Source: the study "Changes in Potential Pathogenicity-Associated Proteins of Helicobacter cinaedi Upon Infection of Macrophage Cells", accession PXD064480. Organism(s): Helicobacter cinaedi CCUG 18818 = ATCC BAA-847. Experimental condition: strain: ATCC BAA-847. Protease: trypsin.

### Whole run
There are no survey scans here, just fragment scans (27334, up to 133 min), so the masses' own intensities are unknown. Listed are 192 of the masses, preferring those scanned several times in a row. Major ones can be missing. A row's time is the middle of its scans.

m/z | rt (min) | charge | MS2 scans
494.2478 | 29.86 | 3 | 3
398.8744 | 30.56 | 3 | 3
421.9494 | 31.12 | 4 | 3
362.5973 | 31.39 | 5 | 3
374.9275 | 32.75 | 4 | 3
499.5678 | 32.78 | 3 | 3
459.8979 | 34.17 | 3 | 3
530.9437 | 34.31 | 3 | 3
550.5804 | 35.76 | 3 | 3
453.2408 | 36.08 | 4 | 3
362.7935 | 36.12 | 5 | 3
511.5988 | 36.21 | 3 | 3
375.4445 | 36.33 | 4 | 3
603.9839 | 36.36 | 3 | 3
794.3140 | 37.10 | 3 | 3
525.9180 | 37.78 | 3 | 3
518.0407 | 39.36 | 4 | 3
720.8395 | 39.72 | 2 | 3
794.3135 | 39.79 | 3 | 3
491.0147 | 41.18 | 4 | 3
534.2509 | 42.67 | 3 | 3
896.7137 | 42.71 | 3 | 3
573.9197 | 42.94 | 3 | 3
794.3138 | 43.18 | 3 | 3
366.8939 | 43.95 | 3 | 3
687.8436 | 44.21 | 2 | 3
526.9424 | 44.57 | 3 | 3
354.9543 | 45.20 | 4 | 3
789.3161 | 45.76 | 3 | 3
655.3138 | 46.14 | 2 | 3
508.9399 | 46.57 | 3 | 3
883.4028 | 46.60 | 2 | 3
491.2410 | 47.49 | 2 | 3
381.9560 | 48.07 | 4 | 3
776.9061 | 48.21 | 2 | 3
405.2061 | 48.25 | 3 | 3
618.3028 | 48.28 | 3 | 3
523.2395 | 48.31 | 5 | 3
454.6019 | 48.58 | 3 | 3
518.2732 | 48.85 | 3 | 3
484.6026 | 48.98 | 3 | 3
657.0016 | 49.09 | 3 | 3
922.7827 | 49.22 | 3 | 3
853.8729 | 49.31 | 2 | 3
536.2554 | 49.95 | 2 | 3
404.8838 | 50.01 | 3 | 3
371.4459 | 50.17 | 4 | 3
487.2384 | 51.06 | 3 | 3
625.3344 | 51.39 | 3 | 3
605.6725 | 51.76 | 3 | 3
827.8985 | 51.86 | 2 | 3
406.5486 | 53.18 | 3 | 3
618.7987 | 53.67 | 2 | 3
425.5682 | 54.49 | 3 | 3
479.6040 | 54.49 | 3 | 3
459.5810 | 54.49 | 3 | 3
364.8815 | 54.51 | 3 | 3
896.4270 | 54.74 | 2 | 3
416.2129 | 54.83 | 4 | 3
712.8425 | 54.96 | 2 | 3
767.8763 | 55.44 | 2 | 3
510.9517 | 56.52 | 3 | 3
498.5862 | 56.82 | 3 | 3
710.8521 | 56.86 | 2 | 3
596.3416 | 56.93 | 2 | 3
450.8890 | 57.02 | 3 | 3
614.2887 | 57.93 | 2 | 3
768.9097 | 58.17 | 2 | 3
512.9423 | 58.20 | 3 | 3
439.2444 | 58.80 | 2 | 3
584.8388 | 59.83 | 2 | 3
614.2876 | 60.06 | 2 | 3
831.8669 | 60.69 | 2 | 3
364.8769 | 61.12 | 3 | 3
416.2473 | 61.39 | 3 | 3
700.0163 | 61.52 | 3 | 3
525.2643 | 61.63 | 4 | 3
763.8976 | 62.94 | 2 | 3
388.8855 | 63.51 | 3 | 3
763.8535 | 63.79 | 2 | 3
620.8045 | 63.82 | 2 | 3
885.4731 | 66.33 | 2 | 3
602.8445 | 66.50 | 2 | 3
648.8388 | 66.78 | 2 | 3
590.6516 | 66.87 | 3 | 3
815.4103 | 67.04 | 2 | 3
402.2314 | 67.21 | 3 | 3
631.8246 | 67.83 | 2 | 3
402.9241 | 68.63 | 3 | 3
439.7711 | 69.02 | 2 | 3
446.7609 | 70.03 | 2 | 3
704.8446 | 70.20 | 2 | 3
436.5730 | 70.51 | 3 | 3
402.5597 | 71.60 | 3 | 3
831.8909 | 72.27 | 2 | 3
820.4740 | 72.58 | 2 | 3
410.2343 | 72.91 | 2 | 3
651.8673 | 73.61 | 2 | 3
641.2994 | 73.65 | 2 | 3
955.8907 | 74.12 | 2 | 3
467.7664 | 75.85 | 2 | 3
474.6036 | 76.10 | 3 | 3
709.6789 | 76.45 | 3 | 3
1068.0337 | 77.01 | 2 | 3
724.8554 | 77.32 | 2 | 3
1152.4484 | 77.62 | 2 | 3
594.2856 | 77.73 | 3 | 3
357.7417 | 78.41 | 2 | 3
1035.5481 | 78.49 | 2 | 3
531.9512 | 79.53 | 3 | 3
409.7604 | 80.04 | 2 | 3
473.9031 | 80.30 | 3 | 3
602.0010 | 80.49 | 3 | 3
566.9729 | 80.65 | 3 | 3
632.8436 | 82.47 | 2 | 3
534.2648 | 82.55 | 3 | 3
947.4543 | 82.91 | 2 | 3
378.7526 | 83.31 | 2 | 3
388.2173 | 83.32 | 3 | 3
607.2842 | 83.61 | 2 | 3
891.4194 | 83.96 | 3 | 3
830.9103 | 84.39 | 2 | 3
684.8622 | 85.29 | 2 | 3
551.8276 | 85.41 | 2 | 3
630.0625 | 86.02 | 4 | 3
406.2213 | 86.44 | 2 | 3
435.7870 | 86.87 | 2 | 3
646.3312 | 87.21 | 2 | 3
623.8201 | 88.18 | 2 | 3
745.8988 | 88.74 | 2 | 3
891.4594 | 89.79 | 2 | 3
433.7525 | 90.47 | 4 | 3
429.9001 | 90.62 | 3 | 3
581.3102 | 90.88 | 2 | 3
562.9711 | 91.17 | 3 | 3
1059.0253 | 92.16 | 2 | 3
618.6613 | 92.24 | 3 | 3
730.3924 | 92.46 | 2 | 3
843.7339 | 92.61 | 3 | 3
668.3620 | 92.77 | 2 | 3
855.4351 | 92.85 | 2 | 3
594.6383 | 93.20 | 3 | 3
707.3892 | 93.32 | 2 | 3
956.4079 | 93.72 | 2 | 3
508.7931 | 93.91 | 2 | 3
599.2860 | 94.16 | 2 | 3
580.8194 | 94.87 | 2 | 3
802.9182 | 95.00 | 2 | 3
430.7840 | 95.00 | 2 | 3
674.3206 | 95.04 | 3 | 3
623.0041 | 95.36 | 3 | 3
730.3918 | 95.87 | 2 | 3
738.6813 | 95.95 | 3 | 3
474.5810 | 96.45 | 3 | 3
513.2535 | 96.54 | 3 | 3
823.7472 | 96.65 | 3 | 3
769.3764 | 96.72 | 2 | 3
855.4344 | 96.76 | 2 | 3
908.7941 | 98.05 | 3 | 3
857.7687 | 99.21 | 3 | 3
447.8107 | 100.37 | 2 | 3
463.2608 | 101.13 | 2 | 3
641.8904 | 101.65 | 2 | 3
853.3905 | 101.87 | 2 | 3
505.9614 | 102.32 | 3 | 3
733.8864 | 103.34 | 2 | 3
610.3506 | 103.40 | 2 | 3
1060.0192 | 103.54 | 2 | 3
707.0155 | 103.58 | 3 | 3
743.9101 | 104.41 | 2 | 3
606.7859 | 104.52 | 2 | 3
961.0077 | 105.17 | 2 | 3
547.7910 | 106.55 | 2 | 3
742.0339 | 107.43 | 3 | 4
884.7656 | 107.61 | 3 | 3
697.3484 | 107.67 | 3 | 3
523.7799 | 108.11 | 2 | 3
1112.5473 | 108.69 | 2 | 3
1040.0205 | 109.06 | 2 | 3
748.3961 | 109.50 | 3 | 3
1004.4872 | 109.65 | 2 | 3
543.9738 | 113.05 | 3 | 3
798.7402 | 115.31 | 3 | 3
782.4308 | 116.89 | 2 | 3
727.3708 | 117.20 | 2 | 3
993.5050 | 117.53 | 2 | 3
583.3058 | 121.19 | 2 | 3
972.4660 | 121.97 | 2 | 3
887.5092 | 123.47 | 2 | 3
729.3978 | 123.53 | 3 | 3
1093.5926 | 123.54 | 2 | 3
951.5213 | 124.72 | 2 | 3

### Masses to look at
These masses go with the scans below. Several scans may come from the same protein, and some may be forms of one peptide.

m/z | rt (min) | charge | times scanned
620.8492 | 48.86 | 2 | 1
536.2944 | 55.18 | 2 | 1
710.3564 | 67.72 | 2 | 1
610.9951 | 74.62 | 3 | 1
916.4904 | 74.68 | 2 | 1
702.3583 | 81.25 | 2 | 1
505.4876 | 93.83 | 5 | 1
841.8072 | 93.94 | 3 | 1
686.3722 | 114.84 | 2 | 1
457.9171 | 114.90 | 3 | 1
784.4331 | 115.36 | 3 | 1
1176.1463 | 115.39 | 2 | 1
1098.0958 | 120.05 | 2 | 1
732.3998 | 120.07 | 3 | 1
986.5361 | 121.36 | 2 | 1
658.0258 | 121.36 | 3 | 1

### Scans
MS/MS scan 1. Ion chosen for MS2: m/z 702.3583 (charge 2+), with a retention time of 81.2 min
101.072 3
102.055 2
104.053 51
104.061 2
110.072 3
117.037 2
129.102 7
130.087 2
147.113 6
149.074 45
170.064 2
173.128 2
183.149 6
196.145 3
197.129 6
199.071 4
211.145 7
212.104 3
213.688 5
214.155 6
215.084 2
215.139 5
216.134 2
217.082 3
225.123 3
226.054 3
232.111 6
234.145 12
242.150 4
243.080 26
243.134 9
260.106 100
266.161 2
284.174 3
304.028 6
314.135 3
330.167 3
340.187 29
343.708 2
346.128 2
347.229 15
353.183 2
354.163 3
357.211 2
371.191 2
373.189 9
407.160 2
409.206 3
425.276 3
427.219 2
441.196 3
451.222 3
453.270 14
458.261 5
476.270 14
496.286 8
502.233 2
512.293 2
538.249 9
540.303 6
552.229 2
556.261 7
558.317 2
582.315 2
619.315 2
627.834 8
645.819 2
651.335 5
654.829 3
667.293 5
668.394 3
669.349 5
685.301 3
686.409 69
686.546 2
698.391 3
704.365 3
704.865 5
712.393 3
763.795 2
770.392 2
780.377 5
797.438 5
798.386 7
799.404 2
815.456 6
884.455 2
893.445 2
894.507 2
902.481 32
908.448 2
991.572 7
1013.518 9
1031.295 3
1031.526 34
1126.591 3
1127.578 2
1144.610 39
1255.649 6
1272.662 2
Likeliest peptide: MQIESEPLELSK
ID confidence: 99%
Peaks accounted for: 101.072 Imm-Q, 102.055 Imm-E, 104.053 Imm-M, 129.102 y1-H2O, 130.087 y1-NH3, 147.113 y1, 183.149 PL-CO internal, 199.071 ES-H2O internal, 211.145 PL internal, 214.155 QI-CO internal, 215.139 IE-CO internal, 216.134 y2-H2O, 217.082 ES internal, 225.123 IE-H2O internal, 232.111 a2, 234.145 y2, 242.150 QI internal, 243.080 b2-NH3, 243.134 IE internal, 260.106 b2, 314.135 SEP internal, 330.167 IES internal, 340.187 EPL internal, 343.708 y6++, 347.229 y3, 353.183 QIE-H2O internal, 371.191 QIE internal, 373.189 b3, 427.219 SEPL internal, 453.270 PLEL internal, 458.261 y4-H2O, 476.270 y4, 502.233 b4, 540.303 PLELS internal, 627.834 y11-H2O++, 668.394 y6-H2O, 686.409 y6, 797.438 y7-H2O, 815.456 y7, 902.481 y8, 1013.518 y9-H2O, 1031.526 y9, 1126.591 y10-H2O, 1127.578 y10-NH3, 1144.610 y10, 1255.649 y11-NH3, 1272.662 y11

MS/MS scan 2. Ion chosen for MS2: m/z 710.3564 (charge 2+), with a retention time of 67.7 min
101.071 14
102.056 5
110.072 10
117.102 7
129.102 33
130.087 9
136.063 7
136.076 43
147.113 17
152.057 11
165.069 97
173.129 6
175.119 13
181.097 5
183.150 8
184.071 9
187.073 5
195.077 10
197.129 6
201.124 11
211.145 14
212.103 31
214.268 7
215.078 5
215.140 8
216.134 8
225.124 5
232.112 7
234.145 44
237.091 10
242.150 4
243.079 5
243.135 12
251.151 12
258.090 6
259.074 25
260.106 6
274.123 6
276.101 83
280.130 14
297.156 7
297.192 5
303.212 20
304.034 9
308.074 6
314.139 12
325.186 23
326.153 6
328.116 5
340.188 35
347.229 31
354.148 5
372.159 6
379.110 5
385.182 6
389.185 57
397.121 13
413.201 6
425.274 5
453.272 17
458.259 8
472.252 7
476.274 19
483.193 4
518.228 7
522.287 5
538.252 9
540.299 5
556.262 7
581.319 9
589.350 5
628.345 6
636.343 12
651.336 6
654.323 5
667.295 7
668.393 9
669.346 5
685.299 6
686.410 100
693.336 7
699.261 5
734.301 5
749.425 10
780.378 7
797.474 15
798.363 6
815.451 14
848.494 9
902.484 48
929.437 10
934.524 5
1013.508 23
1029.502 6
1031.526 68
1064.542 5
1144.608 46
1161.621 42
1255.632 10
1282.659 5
Against scan 1, this peptide measures about 16.00 Da heavier. Recurring here: that scan's y2, y3, y4, y6, y7, y8, y9 and y10. Moved by the same mass: that scan's b2 to 276.101, b3 to 389.185, b4 to 518.228.
Likeliest peptide: M[+15.9949]QIESEPLELSK
ID confidence: 99%
Peaks accounted for: 101.071 Imm-Q, 102.056 Imm-E, 129.102 y1-H2O, 130.087 y1-NH3, 147.113 y1, 173.129 LS-CO internal, 183.150 PL-CO internal, 201.124 LS internal, 211.145 PL internal, 212.103 b2-CH4SO, 215.140 IE-CO internal, 216.134 y2-H2O, 225.124 IE-H2O internal, 234.145 y2, 242.150 QI internal, 243.135 IE internal, 258.090 b2-H2O, 259.074 b2-NH3, 276.101 b2, 325.186 b3-CH4SO, 340.188 EPL internal, 347.229 y3, 372.159 b3-NH3, 389.185 b3, 453.272 PLEL internal, 458.259 y4-H2O, 476.274 y4, 518.228 b4, 589.350 y5, 668.393 y6-H2O, 686.410 y6, 734.301 b6, 815.451 y7, 902.484 y8, 1013.508 y9-H2O, 1031.526 y9, 1144.608 y10, 1255.632 y11-NH3

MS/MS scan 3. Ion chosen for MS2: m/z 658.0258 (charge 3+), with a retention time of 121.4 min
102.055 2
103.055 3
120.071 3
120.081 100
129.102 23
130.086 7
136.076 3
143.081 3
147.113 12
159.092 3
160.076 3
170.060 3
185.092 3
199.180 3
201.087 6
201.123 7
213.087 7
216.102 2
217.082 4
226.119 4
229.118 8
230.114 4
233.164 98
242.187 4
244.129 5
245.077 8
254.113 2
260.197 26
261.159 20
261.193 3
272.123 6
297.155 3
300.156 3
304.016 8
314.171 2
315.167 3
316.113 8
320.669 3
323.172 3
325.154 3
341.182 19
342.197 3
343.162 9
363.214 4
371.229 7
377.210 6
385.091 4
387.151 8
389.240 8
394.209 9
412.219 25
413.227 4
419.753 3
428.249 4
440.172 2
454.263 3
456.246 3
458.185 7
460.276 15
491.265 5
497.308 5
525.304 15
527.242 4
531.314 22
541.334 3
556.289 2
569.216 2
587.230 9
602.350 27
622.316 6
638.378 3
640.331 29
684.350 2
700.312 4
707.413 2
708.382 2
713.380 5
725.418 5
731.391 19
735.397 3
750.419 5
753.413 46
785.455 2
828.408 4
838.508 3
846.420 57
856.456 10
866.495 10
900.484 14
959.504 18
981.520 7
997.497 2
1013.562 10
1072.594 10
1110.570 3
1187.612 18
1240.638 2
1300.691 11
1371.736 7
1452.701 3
Likeliest peptide: FLPDKAIDLIDEAAAELK
ID confidence: 99%
Peaks accounted for: 102.055 Imm-E, 120.081 Imm-F, 129.102 y1-H2O, 130.086 y1-NH3, 143.081 AA internal, 147.113 y1, 185.092 PD-CO internal, 201.087 EA internal, 201.123 ID-CO internal, 213.087 PD internal, 217.082 DE-CO internal, 229.118 ID internal, 233.164 a2, 242.187 y2-H2O, 244.129 DK internal, 245.077 DE internal, 254.113 EAA-H2O internal, 260.197 y2, 261.159 b2, 272.123 EAA internal, 300.156 AID internal, 314.171 AEL internal, 315.167 DKA internal, 316.113 DEA internal, 341.182 PDK internal, 343.162 EAAA internal, 371.229 y3-H2O, 387.151 DEAA internal, 389.240 y3, 412.219 PDKA internal, 428.249 DKAI internal, 454.263 LPDK internal, 460.276 y4, 525.304 PDKAI internal, 531.314 y5, 602.350 y6, 640.331 PDKAID internal, 713.380 y7-H2O, 731.391 y7, 750.419 y14++, 785.455 b7, 828.408 y8-H2O, 846.420 y8, 856.456 y16++, 900.484 b8, 959.504 y9, 1013.562 b9, 1072.594 y10, 1187.612 y11, 1300.691 y12, 1371.736 y13

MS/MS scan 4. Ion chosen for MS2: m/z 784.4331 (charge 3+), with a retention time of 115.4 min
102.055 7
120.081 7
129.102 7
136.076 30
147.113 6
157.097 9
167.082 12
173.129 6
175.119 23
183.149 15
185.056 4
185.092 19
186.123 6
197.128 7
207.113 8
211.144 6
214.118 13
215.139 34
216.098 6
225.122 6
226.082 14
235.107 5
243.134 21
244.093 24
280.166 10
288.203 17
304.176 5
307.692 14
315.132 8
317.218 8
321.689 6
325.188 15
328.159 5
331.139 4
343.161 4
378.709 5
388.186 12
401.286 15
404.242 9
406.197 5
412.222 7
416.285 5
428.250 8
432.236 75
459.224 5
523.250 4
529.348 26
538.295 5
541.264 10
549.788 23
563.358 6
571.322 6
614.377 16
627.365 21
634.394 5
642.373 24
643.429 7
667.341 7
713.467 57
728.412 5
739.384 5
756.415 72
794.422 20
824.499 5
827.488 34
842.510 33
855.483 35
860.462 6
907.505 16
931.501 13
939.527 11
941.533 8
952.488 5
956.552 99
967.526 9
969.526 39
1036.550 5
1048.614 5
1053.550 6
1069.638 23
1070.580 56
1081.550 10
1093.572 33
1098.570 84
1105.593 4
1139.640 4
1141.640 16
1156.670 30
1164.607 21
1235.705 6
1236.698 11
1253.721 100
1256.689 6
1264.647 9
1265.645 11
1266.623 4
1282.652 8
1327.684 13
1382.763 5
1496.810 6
Likeliest peptide: RFQPINVNEPSINEALQILR
ID confidence: 99%
Peaks accounted for: 102.055 Imm-E, 120.081 Imm-F, 157.097 PS-CO internal, 167.082 PS-H2O internal, 175.119 y1, 183.149 PI-CO internal, 185.092 PS internal, 186.123 NV-CO internal, 211.144 PI internal, 214.118 NV internal, 216.098 NE-CO internal, 226.082 NE-H2O internal, 244.093 NE internal, 288.203 y2, 304.176 b2, 315.132 NEA internal, 321.689 b5++, 325.188 PIN internal, 343.161 VNE internal, 378.709 b6++, 401.286 y3, 404.242 a3, 412.222 PSIN internal, 428.250 b7++, 432.236 b3, 529.348 y4, 538.295 PINVN internal, 541.264 PSINE internal, 549.788 b9++, 614.377 a5, 627.365 y11++, 642.373 b5, 667.341 PINVNE internal, 713.467 y6, 739.384 b6-NH3, 756.415 b6, 824.499 y7-H2O, 827.488 a7, 842.510 y7, 855.483 b7, 939.527 y8-NH3, 941.533 a8, 956.552 y8, 969.526 b8, 1069.638 y9, 1070.580 a9, 1081.550 b9-NH3, 1098.570 b9, 1139.640 y10-NH3, 1156.670 y10, 1235.705 y11-H2O, 1236.698 y11-NH3, 1253.721 y11, 1264.647 b11-H2O, 1265.645 b11-H2O M+1, 1282.652 b11, 1382.763 y12, 1496.810 y13
Apparently also in the isolation window: EIYAGEIC[+57.0215]AFVGLK (2+), giving 147.113 y1, 243.134 b2, 317.218 y3, 406.197 b3, 416.285 y4, 563.358 y5, 634.394 y6, 794.422 y7, 907.505 y8, 1036.550 y9, 1093.572 y10, 1164.607 y11

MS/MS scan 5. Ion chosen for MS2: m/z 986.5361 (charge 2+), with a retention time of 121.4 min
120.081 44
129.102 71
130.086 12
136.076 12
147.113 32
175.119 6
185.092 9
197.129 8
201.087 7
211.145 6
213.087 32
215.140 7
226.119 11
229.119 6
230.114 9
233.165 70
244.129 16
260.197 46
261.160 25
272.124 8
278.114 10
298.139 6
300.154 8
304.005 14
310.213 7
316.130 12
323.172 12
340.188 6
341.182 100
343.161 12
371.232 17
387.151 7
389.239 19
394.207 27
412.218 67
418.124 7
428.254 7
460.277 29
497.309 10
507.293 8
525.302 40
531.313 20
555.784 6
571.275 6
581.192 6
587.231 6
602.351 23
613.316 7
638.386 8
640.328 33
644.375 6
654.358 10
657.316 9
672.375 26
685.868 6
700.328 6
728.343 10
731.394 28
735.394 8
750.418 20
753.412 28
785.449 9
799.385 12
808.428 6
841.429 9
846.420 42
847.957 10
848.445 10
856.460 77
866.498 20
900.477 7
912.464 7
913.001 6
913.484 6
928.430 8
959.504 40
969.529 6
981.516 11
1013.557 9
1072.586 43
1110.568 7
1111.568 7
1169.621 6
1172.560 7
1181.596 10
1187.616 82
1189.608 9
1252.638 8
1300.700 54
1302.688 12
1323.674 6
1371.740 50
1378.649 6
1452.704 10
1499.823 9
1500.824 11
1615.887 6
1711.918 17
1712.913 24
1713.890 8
Same neutral mass as scan 3, in a different charge state and at about the same time. The peaks in common include scan 3's y8, y9, y10, y11, y12, y13, y14++ and y16++.
Likeliest peptide: FLPDKAIDLIDEAAAELK
ID confidence: 99%
Peaks accounted for: 120.081 Imm-F, 129.102 y1-H2O, 130.086 y1-NH3, 147.113 y1, 185.092 PD-CO internal, 201.087 EA internal, 211.145 LP internal, 213.087 PD internal, 229.119 ID internal, 233.165 a2, 244.129 DK internal, 260.197 y2, 261.160 b2, 272.124 EAA internal, 300.154 AID internal, 341.182 PDK internal, 343.161 EAAA internal, 371.232 y3-H2O, 387.151 DEAA internal, 389.239 y3, 412.218 PDKA internal, 460.277 y4, 525.302 PDKAI internal, 531.313 y5, 602.351 y6, 640.328 PDKAID internal, 644.375 a6, 654.358 b6-H2O, 672.375 b6, 685.868 b12++, 731.394 y7, 750.418 y14++, 785.449 b7, 846.420 y8, 856.460 y16++, 900.477 b8, 913.001 y17++, 913.484 b17++, 959.504 y9, 1013.557 b9, 1072.586 y10, 1187.616 y11, 1300.700 y12, 1371.740 y13, 1499.823 y14, 1500.824 y14 M+1, 1711.918 y16, 1712.913 y16 M+1

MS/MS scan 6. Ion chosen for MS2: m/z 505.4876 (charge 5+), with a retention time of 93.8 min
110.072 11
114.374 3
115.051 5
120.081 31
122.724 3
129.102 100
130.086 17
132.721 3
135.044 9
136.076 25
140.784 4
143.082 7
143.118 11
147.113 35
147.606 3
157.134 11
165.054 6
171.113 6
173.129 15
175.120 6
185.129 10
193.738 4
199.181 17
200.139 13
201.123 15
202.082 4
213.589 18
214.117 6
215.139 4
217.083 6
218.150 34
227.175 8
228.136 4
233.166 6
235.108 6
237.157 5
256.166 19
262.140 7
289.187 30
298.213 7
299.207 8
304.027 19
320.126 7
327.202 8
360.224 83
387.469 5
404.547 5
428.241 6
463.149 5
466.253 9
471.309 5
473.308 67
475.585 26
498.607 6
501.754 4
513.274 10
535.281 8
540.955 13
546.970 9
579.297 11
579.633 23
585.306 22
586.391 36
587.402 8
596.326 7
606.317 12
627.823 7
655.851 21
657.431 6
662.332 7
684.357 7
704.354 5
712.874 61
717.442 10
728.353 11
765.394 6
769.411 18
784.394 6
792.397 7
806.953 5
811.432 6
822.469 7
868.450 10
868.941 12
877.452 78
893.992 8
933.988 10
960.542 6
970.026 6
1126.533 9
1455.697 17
Likeliest peptide: GIKPNLEAHHNVNITDLALIAAAK
ID confidence: 99%
Peaks accounted for: 110.072 Imm-H, 129.102 y1-H2O, 130.086 y1-NH3, 143.082 AA internal, 143.118 a2, 147.113 y1, 157.134 LA-CO internal, 171.113 b2, 185.129 LA internal, 199.181 LI-CO internal, 200.139 y2-H2O, 201.123 y2-NH3, 214.117 NV internal, 215.139 IT internal, 217.083 TD internal, 218.150 y2, 227.175 LI internal, 228.136 NL internal, 237.157 y5++, 256.166 IAA internal, 289.187 y3, 298.213 LAL internal, 299.207 b3, 327.202 VNI internal, 360.224 y4, 404.547 b11+++, 473.308 y5, 475.585 b13+++, 513.274 b14+++, 585.306 b16+++, 586.391 y6, 606.317 b11++, 655.851 b12++, 657.431 y7, 704.354 b13-NH3++, 712.874 b13++, 769.411 b14++, 811.432 b15-NH3++, 868.450 b16-H2O++, 868.941 b16-NH3++, 877.452 b16++, 933.988 b17++

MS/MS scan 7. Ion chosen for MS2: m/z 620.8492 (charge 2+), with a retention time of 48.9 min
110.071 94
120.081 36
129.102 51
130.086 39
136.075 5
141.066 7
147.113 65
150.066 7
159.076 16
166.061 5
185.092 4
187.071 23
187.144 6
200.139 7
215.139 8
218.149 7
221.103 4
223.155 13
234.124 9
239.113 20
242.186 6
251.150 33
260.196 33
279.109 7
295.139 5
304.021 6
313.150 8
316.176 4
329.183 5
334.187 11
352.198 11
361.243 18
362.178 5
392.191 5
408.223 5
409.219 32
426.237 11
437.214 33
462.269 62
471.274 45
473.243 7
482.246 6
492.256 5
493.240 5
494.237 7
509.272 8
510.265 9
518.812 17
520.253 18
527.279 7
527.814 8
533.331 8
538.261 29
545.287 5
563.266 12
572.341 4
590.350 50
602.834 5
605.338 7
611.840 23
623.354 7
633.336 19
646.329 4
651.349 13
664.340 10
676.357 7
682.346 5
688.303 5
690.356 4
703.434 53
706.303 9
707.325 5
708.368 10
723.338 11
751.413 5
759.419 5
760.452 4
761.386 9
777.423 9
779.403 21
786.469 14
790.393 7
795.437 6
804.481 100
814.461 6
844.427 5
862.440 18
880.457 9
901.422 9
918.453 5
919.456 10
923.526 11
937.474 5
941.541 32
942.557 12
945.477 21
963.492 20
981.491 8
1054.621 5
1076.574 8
Likeliest peptide: GELHTIGATTLK
ID confidence: 99%
Peaks accounted for: 110.071 Imm-H, 129.102 y1-H2O, 130.086 y1-NH3, 147.113 y1, 159.076 a2, 187.071 b2, 187.144 TI-CO internal, 215.139 TI internal, 221.103 HT-H2O internal, 223.155 LH-CO internal, 239.113 HT internal, 242.186 y2-H2O, 251.150 LH internal, 260.196 y2, 334.187 LHT-H2O internal, 352.198 LHT internal, 361.243 y3, 409.219 a4, 437.214 b4, 462.269 y9-H2O++, 471.274 y9++, 482.246 b10-H2O++, 510.265 a5, 518.812 y10-H2O++, 520.253 b5-H2O, 527.814 y10++, 533.331 y5, 538.261 b5, 572.341 y6-H2O, 590.350 y6, 611.840 prec-H2O++, 623.354 a6, 633.336 b6-H2O, 651.349 b6, 690.356 b7-H2O, 703.434 y7, 708.368 b7, 751.413 a8, 761.386 b8-H2O, 779.403 b8, 786.469 y8-H2O, 804.481 y8, 862.440 b9-H2O, 880.457 b9, 923.526 y9-H2O, 941.541 y9, 963.492 b10-H2O, 981.491 b10, 1054.621 y10, 1076.574 b11-H2O

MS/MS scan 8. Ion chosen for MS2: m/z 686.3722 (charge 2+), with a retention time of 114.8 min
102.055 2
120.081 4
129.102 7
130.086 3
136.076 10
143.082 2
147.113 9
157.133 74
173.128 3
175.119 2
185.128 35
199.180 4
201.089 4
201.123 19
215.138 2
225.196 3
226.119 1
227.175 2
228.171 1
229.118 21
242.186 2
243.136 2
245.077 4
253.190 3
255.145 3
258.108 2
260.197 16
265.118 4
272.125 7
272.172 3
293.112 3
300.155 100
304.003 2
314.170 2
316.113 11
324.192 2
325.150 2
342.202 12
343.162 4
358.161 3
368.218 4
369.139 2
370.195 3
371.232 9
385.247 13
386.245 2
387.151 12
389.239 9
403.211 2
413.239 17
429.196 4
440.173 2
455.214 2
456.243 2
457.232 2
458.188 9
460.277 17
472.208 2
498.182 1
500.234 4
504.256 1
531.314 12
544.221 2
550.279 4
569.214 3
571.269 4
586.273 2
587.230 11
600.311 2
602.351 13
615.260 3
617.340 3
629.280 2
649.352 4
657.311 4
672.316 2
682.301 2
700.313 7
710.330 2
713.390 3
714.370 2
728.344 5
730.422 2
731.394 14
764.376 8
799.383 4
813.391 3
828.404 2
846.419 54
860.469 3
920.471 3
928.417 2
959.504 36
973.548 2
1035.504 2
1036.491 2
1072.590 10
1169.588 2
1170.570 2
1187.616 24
Against scan 3, this peptide measures about 600.33 Da lighter. Recurring here: scan 3's y4, y5, y6, y7, y8, y9, y10 and y11. Moved by the same mass: scan 3's b7 to 185.128 (b2 here), b8 to 300.155 (b3 here), b9 to 413.239 (b4 here).
Likeliest peptide: AIDLIDEAAAELK
ID confidence: 99%
Peaks accounted for: 102.055 Imm-E, 129.102 y1-H2O, 130.086 y1-NH3, 143.082 AA internal, 147.113 y1, 157.133 a2, 185.128 b2, 199.180 LI-CO internal, 201.089 EA internal, 201.123 ID-CO internal, 215.138 EL-CO internal, 227.175 LI internal, 229.118 ID internal, 242.186 y2-H2O, 243.136 EL internal, 245.077 DE internal, 260.197 y2, 272.125 EAA internal, 300.155 b3, 314.170 AEL internal, 316.113 DEA internal, 342.202 IDL internal, 343.162 EAAA internal, 358.161 IDE internal, 371.232 y3-H2O, 385.247 a4, 387.151 DEAA internal, 389.239 y3, 413.239 b4, 429.196 IDEA internal, 457.232 DLID internal, 460.277 y4, 531.314 y5, 602.351 y6, 714.370 y7-NH3, 731.394 y7, 828.404 y8-H2O, 846.419 y8, 959.504 y9, 1072.590 y10, 1187.616 y11

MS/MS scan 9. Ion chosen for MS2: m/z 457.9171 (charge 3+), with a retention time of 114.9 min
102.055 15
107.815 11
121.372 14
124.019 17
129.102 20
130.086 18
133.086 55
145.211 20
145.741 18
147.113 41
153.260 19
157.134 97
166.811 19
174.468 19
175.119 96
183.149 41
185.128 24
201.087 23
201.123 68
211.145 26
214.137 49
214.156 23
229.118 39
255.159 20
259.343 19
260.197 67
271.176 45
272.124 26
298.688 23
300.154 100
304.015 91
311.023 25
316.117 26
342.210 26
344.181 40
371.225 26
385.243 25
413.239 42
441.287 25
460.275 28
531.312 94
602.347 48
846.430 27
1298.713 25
The same neutral mass as scan 8, at another charge and at about the same time. Recurring here: scan 8's b2, b3, b4, y1, y2, y4, y5 and y6.
Likeliest peptide: AIDLIDEAAAELK
ID confidence: 99%
Peaks accounted for: 102.055 Imm-E, 129.102 y1-H2O, 130.086 y1-NH3, 147.113 y1, 157.134 a2, 185.128 b2, 260.197 y2, 272.124 EAA internal, 300.154 b3, 371.225 y3-H2O, 385.243 a4, 413.239 b4, 460.275 y4, 531.312 y5, 602.347 y6

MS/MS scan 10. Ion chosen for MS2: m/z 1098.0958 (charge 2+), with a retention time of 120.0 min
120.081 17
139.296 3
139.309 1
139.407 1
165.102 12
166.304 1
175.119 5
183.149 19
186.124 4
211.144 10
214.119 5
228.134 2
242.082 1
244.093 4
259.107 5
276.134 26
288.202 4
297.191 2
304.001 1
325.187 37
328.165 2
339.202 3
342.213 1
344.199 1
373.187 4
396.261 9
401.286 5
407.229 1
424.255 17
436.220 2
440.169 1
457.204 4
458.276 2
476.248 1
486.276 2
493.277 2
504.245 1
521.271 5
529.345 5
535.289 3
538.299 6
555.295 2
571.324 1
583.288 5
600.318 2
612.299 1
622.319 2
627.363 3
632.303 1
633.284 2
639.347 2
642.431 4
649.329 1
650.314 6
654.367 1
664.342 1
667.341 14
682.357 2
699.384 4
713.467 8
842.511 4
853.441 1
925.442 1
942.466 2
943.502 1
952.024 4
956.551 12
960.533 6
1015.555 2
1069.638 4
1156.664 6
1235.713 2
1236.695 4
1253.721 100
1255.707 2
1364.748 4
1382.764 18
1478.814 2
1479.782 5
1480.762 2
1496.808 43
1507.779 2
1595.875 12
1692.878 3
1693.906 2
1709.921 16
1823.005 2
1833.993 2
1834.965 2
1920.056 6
Compared with scan 4, the neutral mass is about 156.10 Da lighter. Recurring here: scan 4's y7, y8, y9, y10, y11, y11++, y12 and y13. Shifted by that mass: scan 4's b3 to 276.134 (b2 here), b5 to 486.276 (b4 here), b6 to 600.318 (b5 here), b7 to 699.384 (b6 here), b9 to 942.466 (b8 here).
Likeliest peptide: FQPINVNEPSINEALQILR
ID confidence: 99%
Peaks accounted for: 120.081 Imm-F, 175.119 y1, 183.149 PI-CO internal, 186.124 NV-CO internal, 211.144 PI internal, 214.119 NV internal, 228.134 IN internal, 244.093 NE internal, 259.107 b2-NH3, 276.134 b2, 288.202 y2, 325.187 PIN internal, 328.165 NVN internal, 339.202 QPI internal, 373.187 b3, 401.286 y3, 424.255 PINV internal, 457.204 NVNE internal, 458.276 a4, 486.276 b4, 529.345 y4, 538.299 PINVN internal, 583.288 b5-NH3, 600.318 b5, 612.299 PSINEA internal, 627.363 y11++, 642.431 y5, 667.341 PINVNE internal, 682.357 b6-NH3, 699.384 b6, 713.467 y6, 842.511 y7, 925.442 b8-NH3, 942.466 b8, 952.024 y17-NH3++, 956.551 y8, 960.533 y17++, 1015.555 y18-H2O++, 1069.638 y9, 1156.664 y10, 1235.713 y11-H2O, 1236.695 y11-NH3, 1253.721 y11, 1364.748 y12-H2O, 1382.764 y12, 1479.782 y13-NH3, 1496.808 y13, 1595.875 y14, 1692.878 y15-NH3, 1709.921 y15, 1823.005 y16, 1920.056 y17

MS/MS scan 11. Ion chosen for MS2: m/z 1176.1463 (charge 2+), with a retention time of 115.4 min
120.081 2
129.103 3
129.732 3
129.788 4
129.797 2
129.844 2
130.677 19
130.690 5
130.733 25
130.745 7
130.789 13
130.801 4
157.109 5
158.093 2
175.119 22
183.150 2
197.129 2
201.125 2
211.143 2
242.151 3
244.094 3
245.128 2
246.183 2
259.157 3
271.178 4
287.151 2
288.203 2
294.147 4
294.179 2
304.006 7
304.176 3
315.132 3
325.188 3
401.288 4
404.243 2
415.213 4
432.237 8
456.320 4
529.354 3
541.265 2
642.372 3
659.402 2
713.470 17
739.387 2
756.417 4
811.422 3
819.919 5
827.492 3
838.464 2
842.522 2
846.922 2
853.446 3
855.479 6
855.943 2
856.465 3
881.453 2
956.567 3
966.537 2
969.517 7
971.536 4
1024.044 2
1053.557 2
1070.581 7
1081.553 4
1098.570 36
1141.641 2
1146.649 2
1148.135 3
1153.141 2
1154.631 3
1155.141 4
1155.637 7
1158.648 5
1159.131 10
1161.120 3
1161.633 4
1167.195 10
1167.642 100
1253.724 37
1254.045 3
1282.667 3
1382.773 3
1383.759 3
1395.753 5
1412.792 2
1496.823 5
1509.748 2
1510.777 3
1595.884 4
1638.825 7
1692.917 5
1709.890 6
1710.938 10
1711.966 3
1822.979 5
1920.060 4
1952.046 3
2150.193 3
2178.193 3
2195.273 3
Same neutral mass as scan 4, in a different charge state and at about the same time. Shared peaks include scan 4's y3, y4, y6, y7, y8, y11, y12 and y13.
Likeliest peptide: RFQPINVNEPSINEALQILR
ID confidence: 99%
Peaks accounted for: 120.081 Imm-F, 157.109 y1-H2O, 158.093 y1-NH3, 175.119 y1, 183.150 PI-CO internal, 201.125 SI internal, 211.143 PI internal, 242.151 LQ internal, 244.094 NE internal, 271.178 y2-NH3, 287.151 b2-NH3, 288.203 y2, 304.176 b2, 315.132 NEA internal, 325.188 PIN internal, 401.288 y3, 404.243 a3, 415.213 b3-NH3, 432.237 b3, 529.354 y4, 541.265 PSINE internal, 642.372 b5, 713.470 y6, 739.387 b6-NH3, 756.417 b6, 819.919 b14++, 827.492 a7, 838.464 b7-NH3, 842.522 y7, 846.922 b15-NH3++, 855.479 b7, 956.567 y8, 969.517 b8, 1024.044 b18-NH3++, 1070.581 a9, 1081.553 b9-NH3, 1098.570 b9, 1167.642 prec-NH3++, 1253.724 y11, 1282.667 b11, 1382.773 y12, 1395.753 b12, 1496.823 y13, 1595.884 y14, 1638.825 b14, 1692.917 y15-NH3, 1709.890 b15, 1822.979 b16, 1920.060 y17, 2178.193 y19-NH3

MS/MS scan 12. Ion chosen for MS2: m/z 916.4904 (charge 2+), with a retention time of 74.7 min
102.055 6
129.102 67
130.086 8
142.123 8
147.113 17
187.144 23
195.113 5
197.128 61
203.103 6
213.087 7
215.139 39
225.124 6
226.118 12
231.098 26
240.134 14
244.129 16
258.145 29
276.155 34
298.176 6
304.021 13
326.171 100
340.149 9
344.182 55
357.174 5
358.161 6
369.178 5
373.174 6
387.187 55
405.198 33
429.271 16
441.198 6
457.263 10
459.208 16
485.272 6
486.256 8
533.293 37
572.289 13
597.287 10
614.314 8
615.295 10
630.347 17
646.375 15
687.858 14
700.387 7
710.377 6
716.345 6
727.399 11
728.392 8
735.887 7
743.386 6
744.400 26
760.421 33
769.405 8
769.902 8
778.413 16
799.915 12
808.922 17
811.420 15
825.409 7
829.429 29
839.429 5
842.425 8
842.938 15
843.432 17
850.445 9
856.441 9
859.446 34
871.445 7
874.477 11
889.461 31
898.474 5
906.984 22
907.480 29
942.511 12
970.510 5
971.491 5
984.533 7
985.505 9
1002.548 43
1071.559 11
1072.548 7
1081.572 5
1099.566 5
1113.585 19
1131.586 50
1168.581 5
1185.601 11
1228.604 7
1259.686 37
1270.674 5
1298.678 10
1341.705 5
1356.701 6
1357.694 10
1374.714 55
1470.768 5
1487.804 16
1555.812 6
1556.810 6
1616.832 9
Likeliest peptide: ITEIDKELENLKEEK isolated at M+1
ID confidence: 99%
Peaks accounted for: 102.055 Imm-E, 129.102 y1-H2O, 130.086 y1-NH3, 147.113 y1, 187.144 a2, 197.128 b2-H2O, 203.103 TE-CO internal, 213.087 TE-H2O internal, 215.139 b2, 231.098 TE internal, 244.129 DK internal, 258.145 y2-H2O, 276.155 y2, 326.171 b3-H2O, 340.149 EID-H2O internal, 344.182 b3, 357.174 LEN internal, 358.161 EID internal, 373.174 DKE internal, 387.187 y3-H2O, 405.198 y3, 429.271 a4, 457.263 b4, 459.208 TEID internal, 485.272 ENLK internal, 486.256 EIDK internal, 533.293 y4, 572.289 b5, 630.347 y10++, 646.375 y5, 687.858 y11++, 700.387 b6, 735.887 y12-NH3++, 743.386 y6-NH3, 744.400 y12++, 760.421 y6, 769.405 b13-H2O++, 769.902 b13-NH3++, 778.413 b13++, 799.915 y13-H2O++, 808.922 y13++, 811.420 b7-H2O, 829.429 b7, 842.938 b14++, 843.432 b14++ M+1, 850.445 y14-H2O++, 859.446 y14++, 871.445 y7-H2O, 889.461 y7, 906.984 prec-H2O++, 907.480 prec-NH3++, 942.511 b8, 984.533 y8-H2O, 1002.548 y8, 1071.559 b9, 1113.585 y9-H2O, 1131.586 y9, 1168.581 b10-NH3, 1185.601 b10, 1259.686 y10, 1298.678 b11, 1356.701 y11-H2O, 1357.694 y11-NH3, 1374.714 y11, 1470.768 y12-NH3, 1487.804 y12, 1555.812 b13, 1556.810 b13 M+1, 1616.832 y13

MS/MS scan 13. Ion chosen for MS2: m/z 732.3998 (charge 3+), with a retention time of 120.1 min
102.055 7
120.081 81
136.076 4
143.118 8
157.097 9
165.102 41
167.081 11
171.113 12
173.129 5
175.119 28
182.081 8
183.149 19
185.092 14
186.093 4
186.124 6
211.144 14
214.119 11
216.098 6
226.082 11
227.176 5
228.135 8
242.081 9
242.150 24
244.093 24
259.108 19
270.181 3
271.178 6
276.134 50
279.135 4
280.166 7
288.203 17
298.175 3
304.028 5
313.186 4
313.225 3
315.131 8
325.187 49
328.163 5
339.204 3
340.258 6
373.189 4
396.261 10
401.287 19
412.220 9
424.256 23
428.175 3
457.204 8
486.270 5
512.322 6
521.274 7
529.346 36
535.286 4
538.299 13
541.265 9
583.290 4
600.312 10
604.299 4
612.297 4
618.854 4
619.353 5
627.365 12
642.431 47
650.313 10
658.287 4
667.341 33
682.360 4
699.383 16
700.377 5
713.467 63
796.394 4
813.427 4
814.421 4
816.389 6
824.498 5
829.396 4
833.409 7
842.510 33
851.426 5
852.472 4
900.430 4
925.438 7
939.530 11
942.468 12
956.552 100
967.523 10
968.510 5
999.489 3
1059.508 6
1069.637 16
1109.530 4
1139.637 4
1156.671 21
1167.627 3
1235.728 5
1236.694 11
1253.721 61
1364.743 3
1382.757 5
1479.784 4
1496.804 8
The same neutral mass as scan 10, in a different charge state and at about the same time. Recurring here: that scan's y7, y8, y9, y10, y11, y11++, y12 and y13.
Likeliest peptide: FQPINVNEPSINEALQILR
ID confidence: 99%
Peaks accounted for: 102.055 Imm-E, 120.081 Imm-F, 157.097 PS-CO internal, 167.081 PS-H2O internal, 175.119 y1, 183.149 PI-CO internal, 185.092 PS internal, 186.124 NV-CO internal, 211.144 PI internal, 214.119 NV internal, 216.098 NE-CO internal, 226.082 NE-H2O internal, 227.176 IL internal, 228.135 IN internal, 242.150 LQ internal, 244.093 NE internal, 259.108 b2-NH3, 271.178 y2-NH3, 276.134 b2, 280.166 PSI-H2O internal, 288.203 y2, 298.175 PSI internal, 313.186 ALQ internal, 315.131 NEA internal, 325.187 PIN internal, 328.163 NVN internal, 339.204 QPI internal, 373.189 b3, 401.287 y3, 412.220 PSIN internal, 424.256 PINV internal, 428.175 NEPS internal, 457.204 NVNE internal, 486.270 b4, 512.322 y4-NH3, 529.346 y4, 538.299 PINVN internal, 541.265 PSINE internal, 583.290 b5-NH3, 600.312 b5, 612.297 PSINEA internal, 618.854 y11-NH3++, 619.353 y11-NH3++ M+1, 627.365 y11++, 642.431 y5, 667.341 PINVNE internal, 682.360 b6-NH3, 699.383 b6, 713.467 y6, 796.394 b7-NH3, 813.427 b7, 824.498 y7-H2O, 842.510 y7, 925.438 b8-NH3, 939.530 y8-NH3, 942.468 b8, 956.552 y8, 1069.637 y9, 1109.530 b10-NH3, 1139.637 y10-NH3, 1156.671 y10, 1236.694 y11-NH3, 1253.721 y11, 1364.743 y12-H2O, 1382.757 y12, 1479.784 y13-NH3, 1496.804 y13

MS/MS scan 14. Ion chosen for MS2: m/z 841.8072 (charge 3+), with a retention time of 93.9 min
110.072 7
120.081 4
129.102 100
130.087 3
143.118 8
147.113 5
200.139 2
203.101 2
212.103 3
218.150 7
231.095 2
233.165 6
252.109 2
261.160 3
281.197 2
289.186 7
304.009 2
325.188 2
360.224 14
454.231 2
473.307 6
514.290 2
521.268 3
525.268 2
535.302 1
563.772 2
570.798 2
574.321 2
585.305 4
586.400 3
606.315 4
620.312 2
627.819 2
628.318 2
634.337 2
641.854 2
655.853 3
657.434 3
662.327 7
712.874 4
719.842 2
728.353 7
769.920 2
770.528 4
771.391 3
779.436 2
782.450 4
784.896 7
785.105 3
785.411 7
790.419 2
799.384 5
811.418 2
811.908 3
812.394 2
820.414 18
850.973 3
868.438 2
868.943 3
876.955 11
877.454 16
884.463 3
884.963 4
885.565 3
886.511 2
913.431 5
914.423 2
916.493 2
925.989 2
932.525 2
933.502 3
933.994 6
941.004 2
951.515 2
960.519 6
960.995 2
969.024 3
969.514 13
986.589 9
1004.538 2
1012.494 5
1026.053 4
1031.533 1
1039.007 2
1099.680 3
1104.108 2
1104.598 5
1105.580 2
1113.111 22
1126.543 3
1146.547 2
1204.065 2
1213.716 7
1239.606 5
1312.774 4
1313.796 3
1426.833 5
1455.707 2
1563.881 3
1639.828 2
The same neutral mass as scan 6, at another charge and at about the same time. The peaks in common include scan 6's b17++, y1, y2, y3, y4, y5, y6 and y7.
Likeliest peptide: GIKPNLEAHHNVNITDLALIAAAK
ID confidence: 99%
Peaks accounted for: 110.072 Imm-H, 129.102 y1-H2O, 130.087 y1-NH3, 143.118 a2, 147.113 y1, 200.139 y2-H2O, 212.103 PN internal, 218.150 y2, 252.109 HN internal, 281.197 b3-H2O, 289.186 y3, 325.188 PNL internal, 360.224 y4, 454.231 PNLE internal, 473.307 y5, 525.268 PNLEA internal, 586.400 y6, 606.315 b11++, 655.853 b12++, 657.434 y7, 662.327 PNLEAH internal, 712.874 b13++, 770.528 y8, 782.450 y15++, 785.105 y22+++, 811.418 b15-NH3++, 850.973 y16++, 868.438 b16-H2O++, 868.943 b16-NH3++, 877.454 b16++, 886.511 y17++, 933.994 b17++, 960.519 b9, 960.995 b18-NH3++, 969.514 b18++, 986.589 y10, 1026.053 b19++, 1099.680 y11, 1104.108 y21-H2O++, 1104.598 y21-NH3++, 1113.111 y21++, 1213.716 y12, 1312.774 y13, 1426.833 y14, 1563.881 y15

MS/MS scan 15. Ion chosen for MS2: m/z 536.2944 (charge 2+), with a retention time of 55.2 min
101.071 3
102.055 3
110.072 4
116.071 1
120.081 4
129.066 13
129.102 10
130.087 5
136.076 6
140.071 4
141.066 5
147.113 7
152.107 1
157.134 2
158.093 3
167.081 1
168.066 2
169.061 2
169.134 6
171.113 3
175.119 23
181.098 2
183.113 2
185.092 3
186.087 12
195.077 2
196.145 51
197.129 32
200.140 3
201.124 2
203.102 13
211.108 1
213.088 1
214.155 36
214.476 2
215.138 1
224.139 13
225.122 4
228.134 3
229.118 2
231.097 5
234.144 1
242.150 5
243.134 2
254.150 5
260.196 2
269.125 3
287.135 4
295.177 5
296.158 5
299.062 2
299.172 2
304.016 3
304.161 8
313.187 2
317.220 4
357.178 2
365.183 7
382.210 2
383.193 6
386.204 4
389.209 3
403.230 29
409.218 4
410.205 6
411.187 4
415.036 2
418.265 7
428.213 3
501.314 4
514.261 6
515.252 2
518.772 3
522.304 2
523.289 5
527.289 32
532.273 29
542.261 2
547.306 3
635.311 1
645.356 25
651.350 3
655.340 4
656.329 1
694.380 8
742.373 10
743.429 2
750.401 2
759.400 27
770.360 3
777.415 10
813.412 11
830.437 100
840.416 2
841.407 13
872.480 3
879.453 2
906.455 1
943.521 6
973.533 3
Likeliest peptide: QIANLEVER
ID confidence: 99%
Peaks accounted for: 101.071 a1, 102.055 Imm-E, 158.093 y1-NH3, 175.119 y1, 186.087 AN internal, 200.140 NL-CO internal, 201.124 EV-CO internal, 211.108 EV-H2O internal, 214.155 a2, 215.138 LE-CO internal, 224.139 b2-H2O, 225.122 b2-NH3, 228.134 NL internal, 229.118 EV internal, 242.150 b2, 243.134 LE internal, 287.135 y2-NH3, 295.177 b3-H2O, 296.158 b3-NH3, 299.172 IAN internal, 304.161 y2, 313.187 b3, 357.178 NLE internal, 386.204 y3-NH3, 403.230 y3, 409.218 b4-H2O, 410.205 b4-NH3, 428.213 ANLE internal, 514.261 y4-H2O, 515.252 y4-NH3, 522.304 b5-H2O, 523.289 b5-NH3, 527.289 prec-H2O++, 532.273 y4, 645.356 y5, 651.350 b6-H2O, 742.373 y6-NH3, 759.400 y6, 813.412 y7-NH3, 830.437 y7, 879.453 b8-H2O, 943.521 y8
Apparently also in the isolation window: TEM[+15.9949]FETGIK (2+), giving 147.113 y1, 231.097 b2, 260.196 y2, 317.220 y3, 418.265 y4, 547.306 y5, 694.380 y6, 841.407 y7

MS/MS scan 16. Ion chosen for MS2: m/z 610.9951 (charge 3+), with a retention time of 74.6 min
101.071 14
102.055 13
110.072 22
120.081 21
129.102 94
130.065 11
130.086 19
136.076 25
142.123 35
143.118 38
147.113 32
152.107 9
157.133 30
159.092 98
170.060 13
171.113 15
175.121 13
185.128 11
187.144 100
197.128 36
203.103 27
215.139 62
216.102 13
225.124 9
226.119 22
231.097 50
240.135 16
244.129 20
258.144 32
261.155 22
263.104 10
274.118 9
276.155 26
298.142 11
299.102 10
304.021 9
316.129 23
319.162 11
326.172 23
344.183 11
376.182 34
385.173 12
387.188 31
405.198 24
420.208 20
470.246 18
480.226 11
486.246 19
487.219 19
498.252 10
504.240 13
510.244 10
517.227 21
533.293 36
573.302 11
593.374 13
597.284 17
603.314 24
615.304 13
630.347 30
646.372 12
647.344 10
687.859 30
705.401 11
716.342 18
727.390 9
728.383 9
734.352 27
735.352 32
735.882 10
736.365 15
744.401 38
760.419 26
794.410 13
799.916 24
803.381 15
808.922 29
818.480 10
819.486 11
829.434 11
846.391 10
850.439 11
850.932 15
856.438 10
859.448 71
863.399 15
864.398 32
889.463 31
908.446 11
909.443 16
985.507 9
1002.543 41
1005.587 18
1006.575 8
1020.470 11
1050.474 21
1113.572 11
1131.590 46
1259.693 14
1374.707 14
Likeliest peptide: ITEIDKELENLKEEK
ID confidence: 99%
Peaks accounted for: 102.055 Imm-E, 129.102 y1-H2O, 130.086 y1-NH3, 147.113 y1, 187.144 a2, 197.128 b2-H2O, 203.103 y3++, 215.139 b2, 231.097 TE internal, 244.129 DK internal, 258.144 y2-H2O, 276.155 y2, 326.172 b3-H2O, 344.183 b3, 387.188 y3-H2O, 405.198 y3, 533.293 y4, 573.302 y14+++, 630.347 y10++, 646.372 y5, 687.859 y11++, 735.882 y12-NH3++, 744.401 y12++, 760.419 y6, 799.916 y13-H2O++, 808.922 y13++, 829.434 b7, 850.439 y14-H2O++, 850.932 y14-NH3++, 859.448 y14++, 889.463 y7, 1002.543 y8, 1113.572 y9-H2O, 1131.590 y9, 1259.693 y10, 1374.707 y11

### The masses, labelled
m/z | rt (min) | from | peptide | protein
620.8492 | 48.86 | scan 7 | GELHTIGATTLK | clpA
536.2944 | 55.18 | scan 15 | QIANLEVER | clpA
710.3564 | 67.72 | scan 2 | M[+15.9949]QIESEPLELSK | clpA
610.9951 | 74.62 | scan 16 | ITEIDKELENLKEEK | clpA
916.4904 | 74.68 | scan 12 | ITEIDKELENLKEEK isolated at M+1 | clpA
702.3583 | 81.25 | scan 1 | MQIESEPLELSK | clpA
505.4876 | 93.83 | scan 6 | GIKPNLEAHHNVNITDLALIAAAK | clpA
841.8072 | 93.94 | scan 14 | GIKPNLEAHHNVNITDLALIAAAK | clpA
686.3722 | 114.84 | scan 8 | AIDLIDEAAAELK | clpA
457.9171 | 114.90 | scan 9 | AIDLIDEAAAELK | clpA
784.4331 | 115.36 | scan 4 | RFQPINVNEPSINEALQILR | clpA
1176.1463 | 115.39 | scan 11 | RFQPINVNEPSINEALQILR | clpA
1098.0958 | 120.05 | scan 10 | FQPINVNEPSINEALQILR | clpA
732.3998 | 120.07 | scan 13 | FQPINVNEPSINEALQILR | clpA
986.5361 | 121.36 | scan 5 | FLPDKAIDLIDEAAAELK | clpA
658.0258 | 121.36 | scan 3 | FLPDKAIDLIDEAAAELK | clpA

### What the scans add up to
- Scans 1, 2, 3, 4, 5, 6, 7, 8, 9, 10, 11, 12, 13, 14, 15 and 16: 9 peptides of Chaperone protein ClpB (clpA, A0AAI8MLV8). These scans cover residues 305-316, 331-374, 384-413, 417-425 and 440-454 of its 861 residues.